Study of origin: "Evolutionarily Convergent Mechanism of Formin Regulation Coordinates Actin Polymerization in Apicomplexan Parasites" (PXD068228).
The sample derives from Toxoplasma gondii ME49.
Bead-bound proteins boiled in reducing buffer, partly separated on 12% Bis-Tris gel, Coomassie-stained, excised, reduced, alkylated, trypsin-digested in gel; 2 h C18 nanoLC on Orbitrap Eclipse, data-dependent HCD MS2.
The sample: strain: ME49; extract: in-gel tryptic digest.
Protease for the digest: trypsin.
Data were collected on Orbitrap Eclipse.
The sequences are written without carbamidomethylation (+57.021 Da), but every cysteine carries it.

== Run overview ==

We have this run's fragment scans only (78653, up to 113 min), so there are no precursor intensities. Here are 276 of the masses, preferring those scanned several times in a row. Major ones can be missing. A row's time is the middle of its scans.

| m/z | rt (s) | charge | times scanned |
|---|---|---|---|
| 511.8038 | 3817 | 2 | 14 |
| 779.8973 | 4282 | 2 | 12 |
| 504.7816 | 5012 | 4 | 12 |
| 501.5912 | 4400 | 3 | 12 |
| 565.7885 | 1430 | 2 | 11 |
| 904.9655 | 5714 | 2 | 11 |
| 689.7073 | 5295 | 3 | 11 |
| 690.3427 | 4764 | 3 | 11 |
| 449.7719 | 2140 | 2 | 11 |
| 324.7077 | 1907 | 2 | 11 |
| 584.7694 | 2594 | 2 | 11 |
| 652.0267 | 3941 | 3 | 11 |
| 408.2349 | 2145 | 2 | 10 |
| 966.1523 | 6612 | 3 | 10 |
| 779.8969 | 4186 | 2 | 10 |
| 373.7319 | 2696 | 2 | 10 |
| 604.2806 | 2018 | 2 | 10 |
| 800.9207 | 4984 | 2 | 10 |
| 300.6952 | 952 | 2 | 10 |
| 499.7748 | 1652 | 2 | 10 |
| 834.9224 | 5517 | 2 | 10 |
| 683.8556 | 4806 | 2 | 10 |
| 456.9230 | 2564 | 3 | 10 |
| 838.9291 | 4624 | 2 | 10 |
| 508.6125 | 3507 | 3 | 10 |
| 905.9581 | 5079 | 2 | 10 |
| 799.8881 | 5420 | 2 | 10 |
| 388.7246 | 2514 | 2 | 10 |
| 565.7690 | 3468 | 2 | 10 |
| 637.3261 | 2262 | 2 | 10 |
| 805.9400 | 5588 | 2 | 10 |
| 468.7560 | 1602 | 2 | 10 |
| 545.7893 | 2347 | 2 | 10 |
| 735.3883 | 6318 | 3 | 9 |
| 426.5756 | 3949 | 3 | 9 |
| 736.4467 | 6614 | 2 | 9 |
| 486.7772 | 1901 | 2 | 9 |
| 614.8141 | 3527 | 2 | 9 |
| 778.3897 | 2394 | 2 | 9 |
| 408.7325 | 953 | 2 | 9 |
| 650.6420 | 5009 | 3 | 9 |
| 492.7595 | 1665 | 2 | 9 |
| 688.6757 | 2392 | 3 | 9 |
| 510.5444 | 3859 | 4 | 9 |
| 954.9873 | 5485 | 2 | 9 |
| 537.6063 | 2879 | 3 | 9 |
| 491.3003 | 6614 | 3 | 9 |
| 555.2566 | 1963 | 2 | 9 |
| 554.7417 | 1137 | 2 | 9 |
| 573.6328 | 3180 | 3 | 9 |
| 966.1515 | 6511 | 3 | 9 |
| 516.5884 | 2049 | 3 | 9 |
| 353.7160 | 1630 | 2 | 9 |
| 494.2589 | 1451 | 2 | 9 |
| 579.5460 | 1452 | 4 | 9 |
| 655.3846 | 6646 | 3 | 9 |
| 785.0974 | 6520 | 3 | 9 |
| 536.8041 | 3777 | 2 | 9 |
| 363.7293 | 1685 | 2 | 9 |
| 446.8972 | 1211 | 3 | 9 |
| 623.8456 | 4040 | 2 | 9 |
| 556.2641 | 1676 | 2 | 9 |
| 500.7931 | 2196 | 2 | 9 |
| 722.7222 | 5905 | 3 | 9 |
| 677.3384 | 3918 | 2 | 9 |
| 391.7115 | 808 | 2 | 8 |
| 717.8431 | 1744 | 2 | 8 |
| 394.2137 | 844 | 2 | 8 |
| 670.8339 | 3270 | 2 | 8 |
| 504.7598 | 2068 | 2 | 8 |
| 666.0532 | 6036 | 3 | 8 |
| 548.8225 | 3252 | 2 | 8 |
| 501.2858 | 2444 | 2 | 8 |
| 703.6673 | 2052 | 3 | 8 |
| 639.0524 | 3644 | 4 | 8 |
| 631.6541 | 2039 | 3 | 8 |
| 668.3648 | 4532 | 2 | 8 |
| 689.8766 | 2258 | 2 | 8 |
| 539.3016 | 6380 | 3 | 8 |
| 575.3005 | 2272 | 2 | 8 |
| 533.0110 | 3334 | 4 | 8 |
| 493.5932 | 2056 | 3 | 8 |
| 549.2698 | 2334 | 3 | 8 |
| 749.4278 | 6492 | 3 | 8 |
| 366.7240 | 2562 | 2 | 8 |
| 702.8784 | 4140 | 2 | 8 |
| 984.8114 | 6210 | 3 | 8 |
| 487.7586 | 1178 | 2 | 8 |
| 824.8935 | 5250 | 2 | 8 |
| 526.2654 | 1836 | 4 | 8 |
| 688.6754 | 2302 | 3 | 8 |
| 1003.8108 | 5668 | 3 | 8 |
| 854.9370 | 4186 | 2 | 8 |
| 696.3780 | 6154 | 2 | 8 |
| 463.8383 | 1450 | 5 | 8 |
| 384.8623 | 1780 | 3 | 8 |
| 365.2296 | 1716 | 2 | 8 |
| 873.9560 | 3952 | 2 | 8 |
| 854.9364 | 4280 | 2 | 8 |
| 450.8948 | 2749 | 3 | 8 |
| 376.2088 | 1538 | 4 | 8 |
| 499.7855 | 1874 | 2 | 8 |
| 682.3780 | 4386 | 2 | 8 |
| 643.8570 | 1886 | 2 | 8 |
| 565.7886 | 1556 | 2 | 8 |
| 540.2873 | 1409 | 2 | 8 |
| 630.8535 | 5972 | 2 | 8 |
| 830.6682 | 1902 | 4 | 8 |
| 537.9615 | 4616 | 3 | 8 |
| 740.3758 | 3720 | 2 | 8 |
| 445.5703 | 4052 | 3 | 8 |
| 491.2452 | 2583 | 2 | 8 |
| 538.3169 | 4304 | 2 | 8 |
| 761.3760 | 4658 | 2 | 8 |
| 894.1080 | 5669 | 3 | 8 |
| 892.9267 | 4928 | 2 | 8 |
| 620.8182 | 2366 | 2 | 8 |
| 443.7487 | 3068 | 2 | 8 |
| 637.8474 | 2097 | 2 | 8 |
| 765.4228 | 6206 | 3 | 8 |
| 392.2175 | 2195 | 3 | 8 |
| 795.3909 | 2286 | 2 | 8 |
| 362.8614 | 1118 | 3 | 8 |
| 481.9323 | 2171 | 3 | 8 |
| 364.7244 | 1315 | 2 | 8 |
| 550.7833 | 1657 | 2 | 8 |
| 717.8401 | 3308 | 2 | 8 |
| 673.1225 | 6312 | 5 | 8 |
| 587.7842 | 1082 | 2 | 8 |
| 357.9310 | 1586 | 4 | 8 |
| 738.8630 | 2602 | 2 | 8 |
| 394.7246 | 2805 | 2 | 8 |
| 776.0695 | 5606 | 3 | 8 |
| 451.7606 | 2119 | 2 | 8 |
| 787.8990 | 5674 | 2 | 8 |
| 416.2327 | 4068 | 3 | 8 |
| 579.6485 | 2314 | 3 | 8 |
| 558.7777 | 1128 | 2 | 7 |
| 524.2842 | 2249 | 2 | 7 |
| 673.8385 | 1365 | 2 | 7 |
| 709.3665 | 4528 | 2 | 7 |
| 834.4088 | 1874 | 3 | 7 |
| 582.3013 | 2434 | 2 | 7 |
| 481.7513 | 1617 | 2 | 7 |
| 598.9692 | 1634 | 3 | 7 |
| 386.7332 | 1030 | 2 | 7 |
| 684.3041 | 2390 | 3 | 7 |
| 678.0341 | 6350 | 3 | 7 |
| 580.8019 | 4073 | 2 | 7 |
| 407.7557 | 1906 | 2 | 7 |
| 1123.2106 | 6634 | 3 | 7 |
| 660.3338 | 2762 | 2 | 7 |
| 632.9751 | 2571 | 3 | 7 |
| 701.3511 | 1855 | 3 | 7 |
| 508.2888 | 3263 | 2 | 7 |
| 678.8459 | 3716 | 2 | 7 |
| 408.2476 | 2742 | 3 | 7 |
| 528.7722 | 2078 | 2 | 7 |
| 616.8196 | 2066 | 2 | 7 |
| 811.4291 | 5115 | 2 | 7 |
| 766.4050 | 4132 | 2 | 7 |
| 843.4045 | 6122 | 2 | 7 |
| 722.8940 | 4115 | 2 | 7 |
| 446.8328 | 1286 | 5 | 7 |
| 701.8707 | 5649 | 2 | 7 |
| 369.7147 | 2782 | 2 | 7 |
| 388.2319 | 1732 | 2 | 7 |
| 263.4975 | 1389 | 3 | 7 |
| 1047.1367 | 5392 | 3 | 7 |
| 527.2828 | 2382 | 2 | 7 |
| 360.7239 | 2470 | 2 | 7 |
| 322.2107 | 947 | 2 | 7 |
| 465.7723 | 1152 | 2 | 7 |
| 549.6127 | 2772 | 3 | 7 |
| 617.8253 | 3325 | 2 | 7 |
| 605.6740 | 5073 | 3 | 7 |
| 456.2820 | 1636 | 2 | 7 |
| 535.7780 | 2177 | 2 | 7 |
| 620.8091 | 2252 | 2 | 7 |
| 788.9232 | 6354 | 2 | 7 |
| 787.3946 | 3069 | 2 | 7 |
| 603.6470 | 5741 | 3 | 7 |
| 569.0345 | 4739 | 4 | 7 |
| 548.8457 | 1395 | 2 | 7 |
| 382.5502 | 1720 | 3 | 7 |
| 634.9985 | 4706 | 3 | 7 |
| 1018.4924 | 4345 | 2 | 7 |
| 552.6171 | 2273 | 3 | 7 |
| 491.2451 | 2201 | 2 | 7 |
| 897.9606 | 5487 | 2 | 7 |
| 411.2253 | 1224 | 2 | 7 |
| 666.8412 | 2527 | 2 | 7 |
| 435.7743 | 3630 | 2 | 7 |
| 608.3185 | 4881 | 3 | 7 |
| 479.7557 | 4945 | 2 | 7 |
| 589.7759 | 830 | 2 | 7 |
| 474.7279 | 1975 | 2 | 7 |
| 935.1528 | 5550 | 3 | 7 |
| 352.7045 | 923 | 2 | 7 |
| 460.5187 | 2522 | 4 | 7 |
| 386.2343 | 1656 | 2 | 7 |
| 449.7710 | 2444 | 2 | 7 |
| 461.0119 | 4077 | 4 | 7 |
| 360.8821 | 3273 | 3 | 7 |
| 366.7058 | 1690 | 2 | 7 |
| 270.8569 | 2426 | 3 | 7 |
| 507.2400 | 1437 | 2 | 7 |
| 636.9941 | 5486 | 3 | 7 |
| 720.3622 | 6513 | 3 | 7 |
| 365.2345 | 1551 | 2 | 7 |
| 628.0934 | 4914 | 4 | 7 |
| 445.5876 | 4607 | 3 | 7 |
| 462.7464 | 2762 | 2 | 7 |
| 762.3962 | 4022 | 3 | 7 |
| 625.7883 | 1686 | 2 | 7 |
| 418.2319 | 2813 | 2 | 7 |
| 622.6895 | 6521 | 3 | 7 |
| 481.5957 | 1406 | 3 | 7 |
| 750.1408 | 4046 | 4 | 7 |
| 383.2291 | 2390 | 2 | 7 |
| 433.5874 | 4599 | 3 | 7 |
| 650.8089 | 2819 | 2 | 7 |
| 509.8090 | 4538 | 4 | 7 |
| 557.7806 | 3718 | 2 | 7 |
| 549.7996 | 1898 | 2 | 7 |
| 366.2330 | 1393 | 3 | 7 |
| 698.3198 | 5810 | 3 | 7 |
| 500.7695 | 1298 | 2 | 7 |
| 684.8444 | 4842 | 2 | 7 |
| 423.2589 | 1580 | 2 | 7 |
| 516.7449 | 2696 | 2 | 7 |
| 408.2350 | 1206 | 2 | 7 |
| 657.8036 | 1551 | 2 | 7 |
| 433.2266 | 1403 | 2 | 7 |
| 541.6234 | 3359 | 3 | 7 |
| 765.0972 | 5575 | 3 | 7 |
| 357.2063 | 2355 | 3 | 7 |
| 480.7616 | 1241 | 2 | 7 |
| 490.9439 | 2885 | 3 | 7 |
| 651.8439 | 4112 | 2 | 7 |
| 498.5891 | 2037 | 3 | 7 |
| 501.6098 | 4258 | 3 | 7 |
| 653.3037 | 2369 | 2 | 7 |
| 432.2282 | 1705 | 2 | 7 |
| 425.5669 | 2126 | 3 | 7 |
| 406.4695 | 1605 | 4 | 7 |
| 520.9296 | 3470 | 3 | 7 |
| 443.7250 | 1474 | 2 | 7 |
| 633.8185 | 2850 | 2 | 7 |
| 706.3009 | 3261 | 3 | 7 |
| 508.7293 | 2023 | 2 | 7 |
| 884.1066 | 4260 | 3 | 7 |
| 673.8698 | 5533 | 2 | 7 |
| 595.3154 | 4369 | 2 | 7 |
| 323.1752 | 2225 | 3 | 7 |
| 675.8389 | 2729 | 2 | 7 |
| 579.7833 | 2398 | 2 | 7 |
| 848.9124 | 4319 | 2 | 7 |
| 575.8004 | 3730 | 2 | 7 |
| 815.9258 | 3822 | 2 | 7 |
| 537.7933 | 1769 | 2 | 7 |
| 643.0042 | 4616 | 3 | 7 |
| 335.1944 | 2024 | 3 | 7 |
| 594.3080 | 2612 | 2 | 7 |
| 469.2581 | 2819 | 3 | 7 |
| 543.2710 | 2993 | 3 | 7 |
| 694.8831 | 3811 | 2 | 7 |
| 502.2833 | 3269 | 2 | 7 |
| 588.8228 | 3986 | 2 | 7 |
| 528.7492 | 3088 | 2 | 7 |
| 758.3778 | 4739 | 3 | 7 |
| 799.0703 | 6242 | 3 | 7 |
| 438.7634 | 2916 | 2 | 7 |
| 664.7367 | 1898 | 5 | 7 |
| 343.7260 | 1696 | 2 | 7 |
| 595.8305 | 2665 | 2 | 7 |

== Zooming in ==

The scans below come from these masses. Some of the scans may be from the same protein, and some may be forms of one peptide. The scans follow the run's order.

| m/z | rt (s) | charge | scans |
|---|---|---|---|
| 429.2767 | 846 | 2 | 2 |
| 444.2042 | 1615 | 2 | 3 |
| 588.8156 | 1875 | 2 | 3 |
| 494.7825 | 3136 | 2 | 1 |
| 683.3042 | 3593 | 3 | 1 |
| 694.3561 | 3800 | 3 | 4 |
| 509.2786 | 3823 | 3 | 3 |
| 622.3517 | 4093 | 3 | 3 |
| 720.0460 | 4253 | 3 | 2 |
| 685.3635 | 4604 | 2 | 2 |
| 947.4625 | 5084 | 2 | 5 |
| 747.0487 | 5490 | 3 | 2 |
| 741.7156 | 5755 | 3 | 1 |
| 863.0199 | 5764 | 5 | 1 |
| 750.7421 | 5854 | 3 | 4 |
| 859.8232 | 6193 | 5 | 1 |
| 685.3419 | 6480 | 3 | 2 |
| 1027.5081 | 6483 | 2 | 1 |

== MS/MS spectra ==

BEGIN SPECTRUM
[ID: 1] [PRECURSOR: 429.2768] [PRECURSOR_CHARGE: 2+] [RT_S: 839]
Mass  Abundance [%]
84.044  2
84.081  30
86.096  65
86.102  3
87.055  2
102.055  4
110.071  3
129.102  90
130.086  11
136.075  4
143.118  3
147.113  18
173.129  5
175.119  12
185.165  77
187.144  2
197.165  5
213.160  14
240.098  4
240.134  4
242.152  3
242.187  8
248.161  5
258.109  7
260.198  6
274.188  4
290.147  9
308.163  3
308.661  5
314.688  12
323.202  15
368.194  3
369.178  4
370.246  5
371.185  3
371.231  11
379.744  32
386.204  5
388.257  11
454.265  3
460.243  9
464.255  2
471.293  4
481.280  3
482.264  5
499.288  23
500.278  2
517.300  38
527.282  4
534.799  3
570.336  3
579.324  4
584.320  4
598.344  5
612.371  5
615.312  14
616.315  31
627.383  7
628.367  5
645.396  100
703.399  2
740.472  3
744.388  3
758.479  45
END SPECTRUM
Match: VLKEQLK (confidence 99%)
Protein: Transmembrane protein (TGME49_212300, S8G5E3)
Marked peaks: y5 645.396, y1-H2O 129.102, a2 185.165, imm(L/I) 86.096, y6 758.479, y4 517.300, y6++ 379.744, imm(K-NH3) 84.081, y4-H2O 499.288, y1 147.113, y5++ 323.202, b2 213.160, y5-NH3++ 314.688, y3 388.257, y3-NH3 371.231, y1-NH3 130.086, y2-H2O 242.187, y5-H2O 627.383, int EQ 258.109, y2 260.198, y3-H2O 370.246, y5-NH3 628.367, int KEQ 386.204, imm(E) 102.055, int EQ-H2O 240.098, int KEQ-H2O 368.194, y6-H2O 740.472, int QL 242.152, y4-NH3 500.278, imm(E-H2O) 84.044

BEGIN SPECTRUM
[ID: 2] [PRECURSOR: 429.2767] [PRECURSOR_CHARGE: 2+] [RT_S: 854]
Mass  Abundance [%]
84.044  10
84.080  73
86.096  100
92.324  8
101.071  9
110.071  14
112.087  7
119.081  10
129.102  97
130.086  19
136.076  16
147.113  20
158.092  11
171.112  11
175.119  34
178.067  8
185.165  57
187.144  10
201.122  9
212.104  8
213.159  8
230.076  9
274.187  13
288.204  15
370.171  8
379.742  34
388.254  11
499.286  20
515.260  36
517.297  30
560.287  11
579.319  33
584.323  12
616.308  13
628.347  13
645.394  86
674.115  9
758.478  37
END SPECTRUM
The same precursor as scan 1 and at about the same time. The peaks in common include scan 1's b2, y1, y3, y4, y5, y6 and y6++.
Match: VLKEQLK (confidence 99%)
Protein: Transmembrane protein (TGME49_212300, S8G5E3)
Marked peaks: imm(L/I) 86.096, y1-H2O 129.102, y5 645.394, imm(K-NH3) 84.080, a2 185.165, y6 758.478, y6++ 379.742, y4 517.297, y1 147.113, y4-H2O 499.286, y1-NH3 130.086, y3 388.254, imm(E-H2O) 84.044, imm(Q) 101.071, b2 213.159

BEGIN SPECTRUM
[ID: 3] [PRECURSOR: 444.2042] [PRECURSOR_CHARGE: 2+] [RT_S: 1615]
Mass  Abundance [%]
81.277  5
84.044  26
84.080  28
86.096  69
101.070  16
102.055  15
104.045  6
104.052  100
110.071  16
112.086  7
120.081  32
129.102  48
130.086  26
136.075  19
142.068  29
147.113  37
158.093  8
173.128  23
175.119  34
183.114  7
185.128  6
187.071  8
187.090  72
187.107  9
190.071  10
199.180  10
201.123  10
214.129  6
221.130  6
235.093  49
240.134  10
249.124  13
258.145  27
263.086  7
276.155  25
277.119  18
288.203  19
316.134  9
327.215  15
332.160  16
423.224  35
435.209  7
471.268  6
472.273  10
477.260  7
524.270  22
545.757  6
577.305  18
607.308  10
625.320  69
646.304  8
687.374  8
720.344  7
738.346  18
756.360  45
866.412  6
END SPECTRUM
Match: MMTTFEK (confidence 99%)
Protein: Transmembrane protein (TGME49_212300, S8G5E3)
Marked peaks: imm(M) 104.052, y5 625.320, a2 235.093, y1-H2O 129.102, y6 756.360, y1 147.113, y3 423.224, imm(F) 120.081, imm(K-NH3) 84.080, y2-H2O 258.145, imm(E-H2O) 84.044, y1-NH3 130.086, y2 276.155, y4 524.270, int FE 277.119, y6-H2O 738.346, imm(E) 102.055, int TF 249.124, y5-H2O 607.308, b2 263.086, int TF-CO 221.130

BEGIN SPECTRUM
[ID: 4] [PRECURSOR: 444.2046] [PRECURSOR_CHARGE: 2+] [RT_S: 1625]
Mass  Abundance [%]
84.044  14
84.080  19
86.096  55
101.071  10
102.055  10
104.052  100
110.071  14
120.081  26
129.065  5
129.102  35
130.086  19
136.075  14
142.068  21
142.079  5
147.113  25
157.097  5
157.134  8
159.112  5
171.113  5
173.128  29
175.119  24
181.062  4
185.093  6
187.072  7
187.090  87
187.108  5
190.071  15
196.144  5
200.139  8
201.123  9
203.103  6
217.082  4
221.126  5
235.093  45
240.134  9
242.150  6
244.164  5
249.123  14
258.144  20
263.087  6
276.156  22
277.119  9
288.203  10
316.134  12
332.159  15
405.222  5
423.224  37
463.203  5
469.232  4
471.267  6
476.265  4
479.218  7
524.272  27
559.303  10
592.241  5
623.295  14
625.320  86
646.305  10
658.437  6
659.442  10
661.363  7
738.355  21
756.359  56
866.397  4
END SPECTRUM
Same precursor as scan 3 and at about the same time. Shared peaks include scan 3's b2, y1, y2, y3, y4, y5 and y6.
Match: MMTTFEK (confidence 99%)
Protein: Transmembrane protein (TGME49_212300, S8G5E3)
Marked peaks: imm(M) 104.052, y5 625.320, y6 756.359, a2 235.093, y3 423.224, y1-H2O 129.102, y4 524.272, imm(F) 120.081, y1 147.113, y2 276.156, y6-H2O 738.355, y2-H2O 258.144, imm(K-NH3) 84.080, y1-NH3 130.086, imm(E-H2O) 84.044, int TF 249.123, imm(E) 102.055, int FE 277.119, int TTFE 479.218, b2 263.087, int TT-H2O 185.093, int TT 203.103, int TF-CO 221.126

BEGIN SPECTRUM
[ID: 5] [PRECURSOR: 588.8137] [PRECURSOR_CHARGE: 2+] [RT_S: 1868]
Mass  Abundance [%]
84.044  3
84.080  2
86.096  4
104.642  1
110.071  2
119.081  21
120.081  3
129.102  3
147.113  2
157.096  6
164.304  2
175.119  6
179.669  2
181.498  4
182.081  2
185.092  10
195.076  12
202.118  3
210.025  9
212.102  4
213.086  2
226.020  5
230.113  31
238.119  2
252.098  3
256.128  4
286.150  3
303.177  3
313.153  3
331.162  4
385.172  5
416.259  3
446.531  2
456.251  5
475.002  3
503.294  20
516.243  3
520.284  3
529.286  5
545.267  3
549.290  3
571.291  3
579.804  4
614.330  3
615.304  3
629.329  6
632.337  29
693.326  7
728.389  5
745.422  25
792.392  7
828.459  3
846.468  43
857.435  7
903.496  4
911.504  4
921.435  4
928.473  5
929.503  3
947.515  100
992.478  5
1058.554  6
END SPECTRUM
Match: TQTTLESLQR (confidence 99%)
Protein: Transmembrane protein (TGME49_212300, S8G5E3)
Marked peaks: y8 947.515, y7 846.468, b2 230.113, y5 632.337, y6 745.422, y4 503.294, y9-NH3 1058.554, y1 175.119, y9-H2O++ 529.286, y6-NH3 728.389, precursor-H2O++ 579.804, b2-H2O 212.102, b3 331.162, imm(L/I) 86.096, y8-H2O 929.503, y2 303.177, y3 416.259, imm(E-H2O) 84.044, b3-H2O 313.153, a2 202.118, y5-H2O 614.330, y2-NH3 286.150, y7-H2O 828.459, y5-NH3 615.304, b2-NH3 213.086
Likely co-fragmented peptide: SPAEVIEEM[+15.9949]R (2+, m/z 588.78): b2 185.092, b3 256.128, b4 385.172, y5 693.326, y6 792.392, y7 921.435, y8 992.478

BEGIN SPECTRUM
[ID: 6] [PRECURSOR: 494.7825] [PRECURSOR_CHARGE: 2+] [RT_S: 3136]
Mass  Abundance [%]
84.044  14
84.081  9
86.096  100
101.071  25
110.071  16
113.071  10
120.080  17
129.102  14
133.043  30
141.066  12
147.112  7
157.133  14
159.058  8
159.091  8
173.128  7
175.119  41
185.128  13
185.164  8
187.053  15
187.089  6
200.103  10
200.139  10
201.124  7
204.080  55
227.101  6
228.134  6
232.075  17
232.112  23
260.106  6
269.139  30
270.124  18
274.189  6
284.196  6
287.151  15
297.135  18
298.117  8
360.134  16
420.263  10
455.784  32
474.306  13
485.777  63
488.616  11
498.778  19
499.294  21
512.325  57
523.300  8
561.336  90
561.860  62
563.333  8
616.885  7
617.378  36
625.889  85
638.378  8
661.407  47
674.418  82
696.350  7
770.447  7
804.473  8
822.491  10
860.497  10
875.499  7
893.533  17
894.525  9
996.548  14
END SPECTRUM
Match: QWISTVVR (confidence 99%)
Protein: Transmembrane protein (TGME49_212300, S8G5E3)
Marked peaks: imm(L/I) 86.096, y5 561.336, y6 674.418, precursor-H2O++ 485.777, y1 175.119, a1 101.071, b2-H2O 297.135, a2 287.151, imm(Q-NH3) 84.044, y4 474.306, y7 860.497, b2-NH3 298.117, imm(W) 159.091, y2 274.189

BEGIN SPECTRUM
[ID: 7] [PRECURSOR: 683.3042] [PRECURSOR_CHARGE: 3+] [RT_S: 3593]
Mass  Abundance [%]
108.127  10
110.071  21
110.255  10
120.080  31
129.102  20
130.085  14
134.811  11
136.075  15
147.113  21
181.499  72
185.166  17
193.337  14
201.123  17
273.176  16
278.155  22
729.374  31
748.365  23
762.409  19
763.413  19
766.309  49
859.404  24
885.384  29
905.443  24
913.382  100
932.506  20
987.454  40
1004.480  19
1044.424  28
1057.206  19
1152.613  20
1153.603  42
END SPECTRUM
Match: DAQEHANFMQQQLNDMK (confidence 90%)
Protein: Transmembrane protein (TGME49_212300, S8G5E3)
Marked peaks: b8 913.382, b7 766.309, y8-NH3 987.454, imm(F) 120.080, a8 885.384, b9 1044.424, y7-NH3 859.404, y6 748.365, y2 278.155, imm(H) 110.071, y1 147.113, y1-H2O 129.102, y8 1004.480, y1-NH3 130.085

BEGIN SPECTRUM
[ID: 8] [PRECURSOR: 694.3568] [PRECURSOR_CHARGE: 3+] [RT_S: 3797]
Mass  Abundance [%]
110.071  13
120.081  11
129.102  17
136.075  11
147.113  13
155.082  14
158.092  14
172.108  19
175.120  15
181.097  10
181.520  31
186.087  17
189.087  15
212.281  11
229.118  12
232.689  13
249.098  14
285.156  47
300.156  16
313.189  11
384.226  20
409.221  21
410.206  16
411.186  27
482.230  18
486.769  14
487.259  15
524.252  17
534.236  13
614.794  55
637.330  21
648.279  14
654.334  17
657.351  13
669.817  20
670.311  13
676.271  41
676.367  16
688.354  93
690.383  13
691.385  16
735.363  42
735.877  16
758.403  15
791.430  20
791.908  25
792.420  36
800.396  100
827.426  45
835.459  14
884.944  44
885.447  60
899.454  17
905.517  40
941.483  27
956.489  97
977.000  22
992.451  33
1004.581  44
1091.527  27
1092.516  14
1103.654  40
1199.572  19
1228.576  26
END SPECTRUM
Match: QALDALLQHVDDEKEQTK (confidence 99%)
Protein: Transmembrane protein (TGME49_212300, S8G5E3)
Marked peaks: precursor-H2O+++ 688.354, y15++ isotope 885.447, y10++ 614.794, y14++ 827.426, y15++ 884.944, y12++ 735.363, y8 992.451, y16++ 941.483, y9 1091.527, b4-NH3 411.186, y10 1228.576, y13++ 791.908, y17++ 977.000, y11-H2O++ 669.817, a2 172.108, b5-NH3 482.230, y1-H2O 129.102, int ALD 300.156, b4-H2O 410.206, y4-H2O 487.259, b8-H2O 835.459, b9-H2O++ 486.769, imm(H) 110.071, y11-NH3++ 670.311, y1 147.113, b3 313.189

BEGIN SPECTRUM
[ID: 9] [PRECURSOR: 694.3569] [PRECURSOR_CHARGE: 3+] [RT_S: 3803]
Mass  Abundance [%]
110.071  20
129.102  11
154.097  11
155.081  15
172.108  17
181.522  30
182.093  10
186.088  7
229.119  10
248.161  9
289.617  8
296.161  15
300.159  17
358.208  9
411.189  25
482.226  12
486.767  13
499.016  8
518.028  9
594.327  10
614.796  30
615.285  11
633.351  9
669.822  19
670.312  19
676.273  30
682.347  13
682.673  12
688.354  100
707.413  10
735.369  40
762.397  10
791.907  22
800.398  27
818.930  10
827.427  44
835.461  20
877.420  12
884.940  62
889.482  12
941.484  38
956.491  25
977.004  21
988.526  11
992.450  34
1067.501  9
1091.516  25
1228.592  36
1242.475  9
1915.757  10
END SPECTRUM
The same precursor as scan 8 and at about the same time. Shared peaks include that scan's y10, y10++, y12++, y13++, y14++, y15++, y16++ and y17++.
Match: QALDALLQHVDDEKEQTK (confidence 99%)
Protein: Transmembrane protein (TGME49_212300, S8G5E3)
Marked peaks: precursor-H2O+++ 688.354, y15++ 884.940, y14++ 827.427, y12++ 735.369, y16++ 941.484, y10 1228.592, y8 992.450, y10++ 614.796, b4-NH3 411.189, y9 1091.516, y13++ 791.907, y17++ 977.004, b8-H2O 835.461, imm(H) 110.071, y11-H2O++ 669.822, y11-NH3++ 670.312, a2 172.108, b3-NH3 296.161, b9-H2O++ 486.767, y7 877.420, b5-NH3 482.226, y1-H2O 129.102, y6 762.397, b6-H2O 594.327, b2-H2O 182.093, b7-H2O 707.413, int LD 229.119, y3-H2O 358.208, y2 248.161, y5 633.351

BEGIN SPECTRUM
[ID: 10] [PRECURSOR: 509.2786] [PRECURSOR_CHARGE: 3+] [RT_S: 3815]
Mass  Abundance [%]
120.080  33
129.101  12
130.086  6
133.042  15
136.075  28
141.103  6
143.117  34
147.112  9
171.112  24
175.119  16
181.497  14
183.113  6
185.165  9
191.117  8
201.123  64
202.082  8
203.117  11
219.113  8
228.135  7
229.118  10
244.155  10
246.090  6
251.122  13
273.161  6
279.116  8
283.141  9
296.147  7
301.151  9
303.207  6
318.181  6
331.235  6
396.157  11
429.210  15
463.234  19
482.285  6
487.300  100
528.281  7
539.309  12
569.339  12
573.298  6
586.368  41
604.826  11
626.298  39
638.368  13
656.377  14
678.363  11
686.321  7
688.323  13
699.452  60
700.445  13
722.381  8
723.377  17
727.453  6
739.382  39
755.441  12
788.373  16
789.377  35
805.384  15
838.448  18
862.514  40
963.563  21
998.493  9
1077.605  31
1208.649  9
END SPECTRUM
Match: VAFMNTYLVPSKR (confidence 99%)
Protein: Transmembrane protein (TGME49_212300, S8G5E3)
Marked peaks: y4 487.300, y6 699.452, y5 586.368, y7 862.514, a2 143.117, imm(F) 120.080, y9 1077.605, imm(Y) 136.075, b2 171.112, y8 963.563, y1 175.119, int FM-CO 251.122, y5-NH3 569.339, y9++ 539.309, y11++ 678.363, y10++ 604.826, y4++ 244.155, y10 1208.649, int FM 279.116, int AF 219.113, int AF-CO 191.117, b3 318.181, y8++ 482.285, int MN 246.090

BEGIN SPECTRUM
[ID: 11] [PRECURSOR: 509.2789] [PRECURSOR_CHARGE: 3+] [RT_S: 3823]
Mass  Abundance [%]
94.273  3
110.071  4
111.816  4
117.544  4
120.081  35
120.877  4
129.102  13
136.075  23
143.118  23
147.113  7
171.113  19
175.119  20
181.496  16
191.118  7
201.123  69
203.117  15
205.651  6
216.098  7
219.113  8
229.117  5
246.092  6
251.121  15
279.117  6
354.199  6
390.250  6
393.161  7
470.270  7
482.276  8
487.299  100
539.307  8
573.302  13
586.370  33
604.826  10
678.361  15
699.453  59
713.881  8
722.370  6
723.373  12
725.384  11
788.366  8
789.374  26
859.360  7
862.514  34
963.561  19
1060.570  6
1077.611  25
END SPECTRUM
Same precursor as scan 10 and at about the same time. The peaks in common include that scan's y5, y6, y7, y8, y9, y9++, y10++ and y11++.
Match: VAFMNTYLVPSKR (confidence 99%)
Protein: Transmembrane protein (TGME49_212300, S8G5E3)
Marked peaks: y4 487.299, y6 699.453, imm(F) 120.081, y7 862.514, y5 586.370, y9 1077.611, imm(Y) 136.075, a2 143.118, y1 175.119, b2 171.113, y8 963.561, int FM-CO 251.121, y11++ 678.361, y10++ 604.826, y9++ 539.307, y12++ 713.881, int AF 219.113, int AF-CO 191.118, y4-NH3 470.270, int NT 216.098, int FMN 393.161, y9-NH3 1060.570, y3 390.250, int FM 279.117, int MN 246.092

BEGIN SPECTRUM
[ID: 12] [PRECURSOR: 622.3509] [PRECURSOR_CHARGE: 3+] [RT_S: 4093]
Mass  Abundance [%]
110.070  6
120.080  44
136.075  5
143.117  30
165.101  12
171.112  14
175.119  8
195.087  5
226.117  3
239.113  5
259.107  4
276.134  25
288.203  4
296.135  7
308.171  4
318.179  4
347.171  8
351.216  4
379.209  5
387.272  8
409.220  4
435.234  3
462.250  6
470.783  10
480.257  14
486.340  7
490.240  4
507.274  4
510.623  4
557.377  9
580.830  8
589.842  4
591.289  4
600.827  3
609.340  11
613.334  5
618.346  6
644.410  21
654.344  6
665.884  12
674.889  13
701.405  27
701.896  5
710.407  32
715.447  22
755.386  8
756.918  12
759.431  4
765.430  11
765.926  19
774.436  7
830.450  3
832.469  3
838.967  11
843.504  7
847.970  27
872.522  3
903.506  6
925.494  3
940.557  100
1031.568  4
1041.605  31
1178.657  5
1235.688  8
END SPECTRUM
Match: AVFQALGHTPQASAVVIR (confidence 99%)
Protein: Transmembrane protein (TGME49_212300, S8G5E3)
Marked peaks: y9 940.557, imm(F) 120.080, y14++ 710.407, y10 1041.605, a2 143.117, y14-H2O++ 701.405, y16++ 847.970, int FQ 276.134, y7 715.447, y6 644.410, y15-NH3++ 765.926, b2 171.112, y13++ 674.889, y13-H2O++ 665.884, y12-H2O++ 609.340, y16-H2O++ 838.967, y15-H2O++ 765.430, y9++ 470.783, y5 557.377, y3 387.272, y11-H2O++ 580.830, y12 1235.688, int FQA 347.171, y1 175.119, y4 486.340, y15++ 774.436, y8 843.504, int GHT 296.135, imm(H) 110.070, y12++ 618.346, y11 1178.657, int HT 239.113, int GH 195.087, b6-NH3 613.334, y14-NH3++ 701.896, int ALGH 379.209, y11++ 589.842, y2 288.203, b3 318.179, int LGHT 409.220, int LGH 308.171, int PQ 226.117, b9 925.494

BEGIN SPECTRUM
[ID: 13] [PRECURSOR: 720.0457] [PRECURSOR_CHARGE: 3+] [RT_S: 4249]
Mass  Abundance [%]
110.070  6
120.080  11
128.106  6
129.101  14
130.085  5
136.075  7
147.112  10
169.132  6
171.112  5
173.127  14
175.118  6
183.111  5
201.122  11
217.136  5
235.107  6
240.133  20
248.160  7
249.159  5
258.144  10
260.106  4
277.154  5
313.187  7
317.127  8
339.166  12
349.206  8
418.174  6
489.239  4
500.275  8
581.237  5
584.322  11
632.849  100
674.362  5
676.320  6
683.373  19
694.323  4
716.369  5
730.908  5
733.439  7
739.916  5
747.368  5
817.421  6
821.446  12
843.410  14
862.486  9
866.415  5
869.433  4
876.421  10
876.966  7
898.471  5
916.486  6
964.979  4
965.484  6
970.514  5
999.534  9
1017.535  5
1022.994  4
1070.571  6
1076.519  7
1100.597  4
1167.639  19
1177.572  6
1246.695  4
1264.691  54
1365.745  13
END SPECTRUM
Match: VTGMQYLTPPAHEALTVTTK (confidence 99%)
Protein: Transmembrane protein (TGME49_212300, S8G5E3)
Marked peaks: y12++ 632.849, y12 1264.691, b3-H2O 240.133, y13++ 683.373, y11 1167.639, y1-H2O 129.101, a2 173.127, y13 1365.745, y15++ 821.446, y11++ 584.322, b2 201.122, b8-H2O 876.421, b3 258.144, y1 147.112, y8 862.486, y9 999.534, y9++ 500.275, y3 349.206, int GMQ 317.127, imm(Y) 136.075, y16-NH3++ 876.966, y7 733.439, y2 248.160, int TGMQ 418.174, imm(H) 110.070, y10 1070.571, y13-H2O++ 674.362, b2-H2O 183.111, y14++ 739.916, y1-NH3 130.085, int YL-CO 249.159, int YL 277.154, y14-H2O++ 730.908, y18-H2O++ 970.514, y12-H2O 1246.695, int MQ 260.106

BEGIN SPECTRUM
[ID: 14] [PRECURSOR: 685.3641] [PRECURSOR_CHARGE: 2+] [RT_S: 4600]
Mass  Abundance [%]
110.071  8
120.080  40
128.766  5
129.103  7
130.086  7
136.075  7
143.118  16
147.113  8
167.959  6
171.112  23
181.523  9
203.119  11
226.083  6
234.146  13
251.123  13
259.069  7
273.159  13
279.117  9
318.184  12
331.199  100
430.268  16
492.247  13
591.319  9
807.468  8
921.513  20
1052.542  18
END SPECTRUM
Relative to scan 10, this peptide measures about 156.10 Da lighter. Recurring here: that scan's b2 and b3. Moved by the same mass: that scan's y4 to 331.199 (y3 here), y5 to 430.268 (y4 here), y8 to 807.468 (y7 here), y9 to 921.513 (y8 here), y10 to 1052.542 (y9 here).
Match: VAFMNTYLVPSK (confidence 99%)
Protein: Transmembrane protein (TGME49_212300, S8G5E3)
Marked peaks: y3 331.199, imm(F) 120.080, b2 171.112, y8 921.513, y9 1052.542, a2 143.118, y4 430.268, y2 234.146, int FM-CO 251.123, int NTYL 492.247, b3 318.184, int FM 279.117, y1 147.113, y7 807.468, imm(Y) 136.075, y1-NH3 130.086, y1-H2O 129.103

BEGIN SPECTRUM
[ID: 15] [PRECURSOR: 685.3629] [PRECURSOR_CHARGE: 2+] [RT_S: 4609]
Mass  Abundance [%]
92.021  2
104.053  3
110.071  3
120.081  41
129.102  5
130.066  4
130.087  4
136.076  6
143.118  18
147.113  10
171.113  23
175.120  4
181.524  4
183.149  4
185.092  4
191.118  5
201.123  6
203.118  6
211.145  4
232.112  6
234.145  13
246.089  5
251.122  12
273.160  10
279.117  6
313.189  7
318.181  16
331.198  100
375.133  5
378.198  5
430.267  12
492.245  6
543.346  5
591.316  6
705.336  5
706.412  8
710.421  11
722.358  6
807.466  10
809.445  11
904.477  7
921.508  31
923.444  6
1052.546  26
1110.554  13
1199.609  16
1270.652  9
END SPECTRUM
Same precursor as scan 14 and at about the same time. Recurring here: that scan's b3, y1, y2, y3, y4, y7, y8 and y9.
Match: VAFMNTYLVPSK (confidence 99%)
Protein: Transmembrane protein (TGME49_212300, S8G5E3)
Marked peaks: y3 331.198, imm(F) 120.081, y8 921.508, y9 1052.546, b2 171.113, a2 143.118, b3 318.181, y10 1199.609, y2 234.145, y4 430.267, int FM-CO 251.122, y7 807.466, y1 147.113, y11 1270.652, y6 706.412, y3-H2O 313.189, y8-NH3 904.477, int NTYL 492.245, b8-NH3 923.444, int FM 279.117, imm(Y) 136.076, y1-H2O 129.102, int MN 246.089, y5 543.346, int PS 185.092, y1-NH3 130.087, imm(M) 104.053

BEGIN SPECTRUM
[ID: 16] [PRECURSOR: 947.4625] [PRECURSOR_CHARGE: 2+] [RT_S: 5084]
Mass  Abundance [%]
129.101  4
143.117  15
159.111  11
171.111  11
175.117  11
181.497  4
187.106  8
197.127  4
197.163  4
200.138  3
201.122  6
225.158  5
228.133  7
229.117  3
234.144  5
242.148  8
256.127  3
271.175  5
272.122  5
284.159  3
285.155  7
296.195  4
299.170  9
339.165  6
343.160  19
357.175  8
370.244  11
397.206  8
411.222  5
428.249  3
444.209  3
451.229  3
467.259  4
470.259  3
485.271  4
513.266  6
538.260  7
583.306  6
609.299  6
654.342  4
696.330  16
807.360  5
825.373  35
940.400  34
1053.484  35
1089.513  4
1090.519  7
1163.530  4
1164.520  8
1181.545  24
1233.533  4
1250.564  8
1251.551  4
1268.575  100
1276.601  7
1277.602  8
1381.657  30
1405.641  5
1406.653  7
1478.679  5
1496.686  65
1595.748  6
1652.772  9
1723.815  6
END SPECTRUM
Match: GIAGVDISQLDESASFER (confidence 99%)
Protein: Transmembrane protein (TGME49_212300, S8G5E3)
Marked peaks: y11 1268.575, y13 1496.686, y9 1053.484, y7 825.373, y8 940.400, y12 1381.657, y10 1181.545, int AGVD 343.160, y6 696.330, a2 143.117, y1 175.117, b2 171.111, b4 299.170, y15 1652.772, b3 242.148, y10-NH3 1164.520, int QLD 357.175, y11-H2O 1250.564, y4 538.260, int AGV 228.133, b6 513.266, y5 609.299, y16 1723.815, int IS 201.122, y14 1595.748, int GVD 272.122, a4 271.175, y13-H2O 1478.679, y7-H2O 807.360, y11-NH3 1251.551, a6 485.271, y10-H2O 1163.530, int DISQ 444.209, int DI 229.117, y3 451.229
Likely co-fragmented peptide: SVSTLEWSNSFASVYSK (2+, m/z 946.46): b2 187.106, y2 234.144, y3 397.206, y5 583.306, y6 654.342, y10 1089.513

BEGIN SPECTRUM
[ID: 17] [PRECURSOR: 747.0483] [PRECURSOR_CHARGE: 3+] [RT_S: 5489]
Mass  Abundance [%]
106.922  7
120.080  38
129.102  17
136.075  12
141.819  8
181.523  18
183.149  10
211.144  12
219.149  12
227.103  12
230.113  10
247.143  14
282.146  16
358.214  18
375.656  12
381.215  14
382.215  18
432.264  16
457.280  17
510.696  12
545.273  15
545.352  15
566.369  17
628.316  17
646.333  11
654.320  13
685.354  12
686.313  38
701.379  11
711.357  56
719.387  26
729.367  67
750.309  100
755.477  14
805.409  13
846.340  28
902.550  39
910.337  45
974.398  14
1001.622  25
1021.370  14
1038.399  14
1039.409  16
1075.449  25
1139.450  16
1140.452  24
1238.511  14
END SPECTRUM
Match: GKFVLPIFVVTQCPDSM[+15.9949]ER (confidence 99%)
Protein: Transmembrane protein (TGME49_212300, S8G5E3)
Marked peaks: y6 750.309, y7 910.337, b8 902.550, y6-CH4SO 686.313, imm(F) 120.080, y7-CH4SO 846.340, y9-CH4SO 1075.449, b9 1001.622, int PIF 358.214, int FVLP 457.280, b4 432.264, y9 1139.450, y8 isotope 1039.409, b5 545.352, y8 1038.399, y10 1238.511, y8-CH4SO 974.398, y8-NH3 1021.370, b7 755.477, y6++ 375.656, y8-H2O++ 510.696

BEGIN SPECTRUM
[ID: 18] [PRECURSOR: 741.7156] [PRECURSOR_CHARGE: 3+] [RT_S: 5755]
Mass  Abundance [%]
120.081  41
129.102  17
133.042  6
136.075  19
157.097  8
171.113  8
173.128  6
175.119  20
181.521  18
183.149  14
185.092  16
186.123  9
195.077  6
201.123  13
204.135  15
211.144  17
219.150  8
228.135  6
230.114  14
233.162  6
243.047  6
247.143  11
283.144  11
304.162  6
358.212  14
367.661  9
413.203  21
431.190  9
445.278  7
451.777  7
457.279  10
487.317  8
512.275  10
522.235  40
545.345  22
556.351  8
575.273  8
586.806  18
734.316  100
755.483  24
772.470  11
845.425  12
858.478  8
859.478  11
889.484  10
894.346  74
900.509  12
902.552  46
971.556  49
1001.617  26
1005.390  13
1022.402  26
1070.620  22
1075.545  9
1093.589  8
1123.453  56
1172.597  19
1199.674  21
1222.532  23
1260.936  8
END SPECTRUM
Compared with scan 17, the neutral mass is about 16.00 Da lighter. The peaks in common include scan 17's b5, b7, b8 and b9. Shifted by that mass, divided by the ion's charge: scan 17's y6 to 734.316, y6++ to 367.661, y7 to 894.346, y8 to 1022.402, y9 to 1123.453.
Match: GKFVLPIFVVTQCPDSMER (confidence 99%)
Protein: Transmembrane protein (TGME49_212300, S8G5E3)
Marked peaks: y6 734.316, y7 894.346, y9 1123.453, b8 902.552, imm(F) 120.081, y4 522.235, y8 1022.402, b9 1001.617, b7 755.483, y10 1222.532, b5 545.345, y1 175.119, int LP 211.144, int PIF 358.212, int TQ 230.114, int LP-CO 183.149, int VT 201.123, int FV 247.143, int FVLP 457.279, b2 186.123, y6++ 367.661, int PIFVV 556.351, int FV-CO 219.150, b8++ 451.777, y2 304.162, int VT-CO 173.128, imm(C(cam)) 133.042

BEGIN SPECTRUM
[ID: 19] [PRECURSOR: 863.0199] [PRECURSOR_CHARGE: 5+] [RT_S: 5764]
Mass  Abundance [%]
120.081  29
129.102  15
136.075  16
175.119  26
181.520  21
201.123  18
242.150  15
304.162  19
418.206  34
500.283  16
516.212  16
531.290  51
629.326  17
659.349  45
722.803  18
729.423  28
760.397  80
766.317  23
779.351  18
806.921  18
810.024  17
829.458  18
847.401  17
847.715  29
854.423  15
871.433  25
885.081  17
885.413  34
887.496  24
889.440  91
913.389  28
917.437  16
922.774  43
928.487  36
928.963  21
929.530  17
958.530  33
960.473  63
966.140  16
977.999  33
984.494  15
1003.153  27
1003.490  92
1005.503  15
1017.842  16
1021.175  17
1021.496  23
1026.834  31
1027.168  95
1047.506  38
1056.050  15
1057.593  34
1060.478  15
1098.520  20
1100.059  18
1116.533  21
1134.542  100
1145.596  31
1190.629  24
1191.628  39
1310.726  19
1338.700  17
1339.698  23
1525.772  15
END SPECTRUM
Match: DAQEHANFM[+15.9949]QQQLNDM[+15.9949]KLDHLLLLQAVSSAETQLNER (confidence 99%)
Protein: Transmembrane protein (TGME49_212300, S8G5E3)
Marked peaks: y10 1134.542, b26+++ isotope 1027.168, b25+++ isotope 1003.490, y7 889.440, y6 760.397, y8 960.473, y4 531.290, y5 659.349, b23+++ 922.774, y9 1047.506, y3 418.206, b22+++ isotope 885.413, b26+++ 1026.834, imm(F) 120.081, b8 913.389, b25+++ 1003.153, y1 175.119, y7-H2O 871.433, b7 766.317, y10-H2O 1116.533, y2 304.162, b12++ 722.803, b13++ 779.351, b22+++ 885.081, int QL 242.150

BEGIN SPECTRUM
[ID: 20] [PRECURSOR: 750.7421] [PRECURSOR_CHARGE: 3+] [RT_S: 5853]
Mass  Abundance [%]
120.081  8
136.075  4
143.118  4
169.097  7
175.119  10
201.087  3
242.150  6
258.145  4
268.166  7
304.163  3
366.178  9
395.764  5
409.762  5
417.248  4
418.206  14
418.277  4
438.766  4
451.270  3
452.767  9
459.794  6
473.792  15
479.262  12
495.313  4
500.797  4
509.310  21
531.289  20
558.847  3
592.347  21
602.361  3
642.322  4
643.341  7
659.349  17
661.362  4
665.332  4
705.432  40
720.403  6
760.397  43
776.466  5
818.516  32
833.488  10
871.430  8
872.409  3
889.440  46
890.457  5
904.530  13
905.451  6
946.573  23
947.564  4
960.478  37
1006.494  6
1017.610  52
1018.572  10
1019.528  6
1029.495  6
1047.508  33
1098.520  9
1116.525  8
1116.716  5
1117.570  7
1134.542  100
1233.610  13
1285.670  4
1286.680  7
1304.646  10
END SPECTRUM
Relative to scan 19, the neutral mass is about 2060.86 Da lighter. Recurring here: that scan's y3, y4, y5, y6, y7, y8, y9 and y10.
Match: LDHLLLLQAVSSAETQLNER (confidence 99%)
Protein: Transmembrane protein (TGME49_212300, S8G5E3)
Marked peaks: y10 1134.542, b9 1017.610, y7 889.440, y6 760.397, b6 705.432, y8 960.478, y9 1047.508, b7 818.516, b8 946.573, b9++ 509.310, b5 592.347, y4 531.289, y5 659.349, b8++ 473.792, y3 418.206, y11 1233.610, b4 479.262, y12 1304.646, y1 175.119, b3 366.178, y10-H2O 1116.525, y7-H2O 871.430, int LQ 242.150, y9-H2O 1029.495, b7++ 409.762, y5-NH3 642.322, b9-NH3++ 500.797, int AVS 258.145, int AE 201.087, b10++ 558.847, y2 304.163, b11++ 602.361, y7-NH3 872.409, a4 451.270

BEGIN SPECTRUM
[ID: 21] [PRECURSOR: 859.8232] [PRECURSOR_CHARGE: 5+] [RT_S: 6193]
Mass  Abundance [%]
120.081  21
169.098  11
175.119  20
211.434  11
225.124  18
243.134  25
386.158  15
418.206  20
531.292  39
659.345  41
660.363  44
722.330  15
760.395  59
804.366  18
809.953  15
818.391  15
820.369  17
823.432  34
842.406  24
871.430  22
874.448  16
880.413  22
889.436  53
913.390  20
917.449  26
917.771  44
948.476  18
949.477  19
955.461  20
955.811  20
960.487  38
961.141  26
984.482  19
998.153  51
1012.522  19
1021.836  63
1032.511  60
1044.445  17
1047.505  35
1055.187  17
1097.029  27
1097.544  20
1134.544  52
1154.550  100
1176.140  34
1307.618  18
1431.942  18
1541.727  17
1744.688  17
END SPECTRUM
Against scan 19, this peptide measures about 15.98 Da lighter. Recurring here: that scan's y3, y4, y5, y6, y7, y8, y9 and y10. Shifted by that mass, divided by the ion's charge: scan 19's b23+++ to 917.449.
Match: DAQEHANFM[+15.9949]QQQLNDMKLDHLLLLQAVSSAETQLNER (confidence 55%) or DAQEHANFMQQQLNDM[+15.9949]KLDHLLLLQAVSSAETQLNER (confidence 35%)
Protein: Transmembrane protein (TGME49_212300, S8G5E3)
Marked peaks, taking the likeliest candidate: y6 760.395, y7 889.436, y10 1134.544, y5 659.345, y4 531.292, y8 960.487, y9 1047.505, b23+++ 917.449, y7-H2O 871.430, imm(F) 120.081, y3 418.206, y1 175.119, b8 913.390, b20+++ 804.366

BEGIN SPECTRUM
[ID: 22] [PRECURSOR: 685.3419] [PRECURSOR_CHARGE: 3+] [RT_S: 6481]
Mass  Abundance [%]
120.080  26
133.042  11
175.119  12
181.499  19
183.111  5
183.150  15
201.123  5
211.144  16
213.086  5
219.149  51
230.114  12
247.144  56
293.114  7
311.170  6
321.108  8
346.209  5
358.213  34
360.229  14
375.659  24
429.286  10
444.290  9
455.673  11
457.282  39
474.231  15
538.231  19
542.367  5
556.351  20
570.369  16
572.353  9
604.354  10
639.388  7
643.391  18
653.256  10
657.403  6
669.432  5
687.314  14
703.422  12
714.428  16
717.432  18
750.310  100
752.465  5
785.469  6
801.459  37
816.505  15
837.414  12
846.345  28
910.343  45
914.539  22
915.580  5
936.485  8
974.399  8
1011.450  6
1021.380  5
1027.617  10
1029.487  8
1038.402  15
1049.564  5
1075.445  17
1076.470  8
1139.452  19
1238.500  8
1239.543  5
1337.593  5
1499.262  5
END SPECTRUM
Compared with scan 17, the neutral mass is about 185.12 Da lighter. Shared peaks include scan 17's y6, y6++, y7, y8, y9 and y10. Shifted by that mass: that scan's b4 to 247.144 (b2 here), b5 to 360.229 (b3 here), b7 to 570.369 (b5 here), b8 to 717.432 (b6 here), b9 to 816.505 (b7 here).
Match: FVLPIFVVTQCPDSM[+15.9949]ER (confidence 99%)
Protein: Transmembrane protein (TGME49_212300, S8G5E3)
Marked peaks: y6 750.310, b2 247.144, a2 219.149, y7 910.343, b4 457.282, int PIF 358.213, y7-CH4SO 846.345, imm(F) 120.080, y6++ 375.659, int PIFVV 556.351, y9 1139.452, y4 538.231, b6 717.432, y9-CH4SO 1075.445, int LP 211.144, b5 570.369, int LP-CO 183.150, b7 816.505, y4-CH4SO 474.231, y8 1038.402, b3 360.229, y1 175.119, int TQ 230.114, imm(C(cam)) 133.042, y7++ 455.673, y5 653.256, a4 429.286, y8-CH4SO 974.399, y10 1238.500, int PIFVVT 657.403, int VT 201.123, y8-NH3 1021.380, y11 1337.593, b8 915.580, int PD 213.086
Likely co-fragmented peptide: GSVDSANADVLLLSAAQGVLR (3+, m/z 686.04): y5 572.353, y6 643.391, y7 714.428, y8 801.459, y9 914.539, b11 1029.487

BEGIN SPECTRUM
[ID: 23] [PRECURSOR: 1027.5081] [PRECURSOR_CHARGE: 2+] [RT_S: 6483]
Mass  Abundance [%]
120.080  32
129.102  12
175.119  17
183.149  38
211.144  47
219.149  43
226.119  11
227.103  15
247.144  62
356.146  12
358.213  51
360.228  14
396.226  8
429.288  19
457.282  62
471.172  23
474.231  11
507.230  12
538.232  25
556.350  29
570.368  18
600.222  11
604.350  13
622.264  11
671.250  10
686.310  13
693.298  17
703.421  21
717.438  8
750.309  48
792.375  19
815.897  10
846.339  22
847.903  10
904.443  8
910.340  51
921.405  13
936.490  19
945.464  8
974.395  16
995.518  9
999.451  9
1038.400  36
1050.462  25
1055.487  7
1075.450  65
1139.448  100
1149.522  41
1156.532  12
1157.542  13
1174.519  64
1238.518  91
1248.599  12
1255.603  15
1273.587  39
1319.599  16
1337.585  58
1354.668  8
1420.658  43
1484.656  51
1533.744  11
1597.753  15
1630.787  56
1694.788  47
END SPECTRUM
Same neutral mass as scan 22, at another charge and at about the same time. Shared peaks include that scan's y1, y4, y6, y7, y8, y9, y10 and y11.
Match: FVLPIFVVTQCPDSM[+15.9949]ER (confidence 99%)
Protein: Transmembrane protein (TGME49_212300, S8G5E3)
Marked peaks: y9 1139.448, y10 1238.518, y9-CH4SO 1075.450, y10-CH4SO 1174.519, b2 247.144, b4 457.282, y11 1337.585, y14-CH4SO 1630.787, y12 1484.656, int PIF 358.213, y7 910.340, y6 750.309, int LP 211.144, y14 1694.788, a2 219.149, y12-CH4SO 1420.658, y11-CH4SO 1273.587, int LP-CO 183.149, y8 1038.400, imm(F) 120.080, int PIFVV 556.350, y4 538.232, y7-CH4SO 846.339, a4 429.288, b5 570.368, y1 175.119, y13 1597.753, b3 360.228, y6-CH4SO 686.310, y4-CH4SO 474.231, y13-CH4SO 1533.744, y14-CH4SO++ 815.897, y14++ 847.903, precursor-CH4SO++ 995.518, b6 717.438, y15++ 904.443, y16-NH3++ 945.464

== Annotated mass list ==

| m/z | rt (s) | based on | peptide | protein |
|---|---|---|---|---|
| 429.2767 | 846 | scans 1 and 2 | VLKEQLK | Transmembrane protein (S8G5E3) |
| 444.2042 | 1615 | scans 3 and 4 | MMTTFEK | Transmembrane protein (S8G5E3) |
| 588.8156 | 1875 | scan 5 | TQTTLESLQR | Transmembrane protein (S8G5E3) |
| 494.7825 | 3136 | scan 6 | QWISTVVR | Transmembrane protein (S8G5E3) |
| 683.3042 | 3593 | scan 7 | DAQEHANFMQQQLNDMK | Transmembrane protein (S8G5E3) |
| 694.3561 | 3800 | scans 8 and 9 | QALDALLQHVDDEKEQTK | Transmembrane protein (S8G5E3) |
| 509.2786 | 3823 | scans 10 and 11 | VAFMNTYLVPSKR | Transmembrane protein (S8G5E3) |
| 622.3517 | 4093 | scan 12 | AVFQALGHTPQASAVVIR | Transmembrane protein (S8G5E3) |
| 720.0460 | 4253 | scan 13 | VTGMQYLTPPAHEALTVTTK | Transmembrane protein (S8G5E3) |
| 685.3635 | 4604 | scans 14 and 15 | VAFMNTYLVPSK | Transmembrane protein (S8G5E3) |
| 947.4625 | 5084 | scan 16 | GIAGVDISQLDESASFER | Transmembrane protein (S8G5E3) |
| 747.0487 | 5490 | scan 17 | GKFVLPIFVVTQCPDSM[+15.9949]ER | Transmembrane protein (S8G5E3) |
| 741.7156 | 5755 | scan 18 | GKFVLPIFVVTQCPDSMER | Transmembrane protein (S8G5E3) |
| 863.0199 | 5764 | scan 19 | DAQEHANFM[+15.9949]QQQLNDM[+15.9949]KLDHLLLLQAVSSAETQLNER | Transmembrane protein (S8G5E3) |
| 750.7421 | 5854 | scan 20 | LDHLLLLQAVSSAETQLNER | Transmembrane protein (S8G5E3) |
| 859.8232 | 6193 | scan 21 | DAQEHANFM[+15.9949]QQQLNDMKLDHLLLLQAVSSAETQLNER (site uncertain) | Transmembrane protein (S8G5E3) |
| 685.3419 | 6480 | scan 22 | FVLPIFVVTQCPDSM[+15.9949]ER | Transmembrane protein (S8G5E3) |
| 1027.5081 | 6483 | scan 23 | FVLPIFVVTQCPDSM[+15.9949]ER | Transmembrane protein (S8G5E3) |

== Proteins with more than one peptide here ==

- Scans 1, 2, 3, 4, 5, 6, 7, 8, 9, 10, 11, 12, 13, 14, 15, 16, 17, 18, 19, 20, 21, 22 and 23: 15 peptides of Transmembrane protein (TGME49_212300, S8G5E3). These scans cover residues 209-234, 244-354, 358-375 and 391-410 of its 683 residues.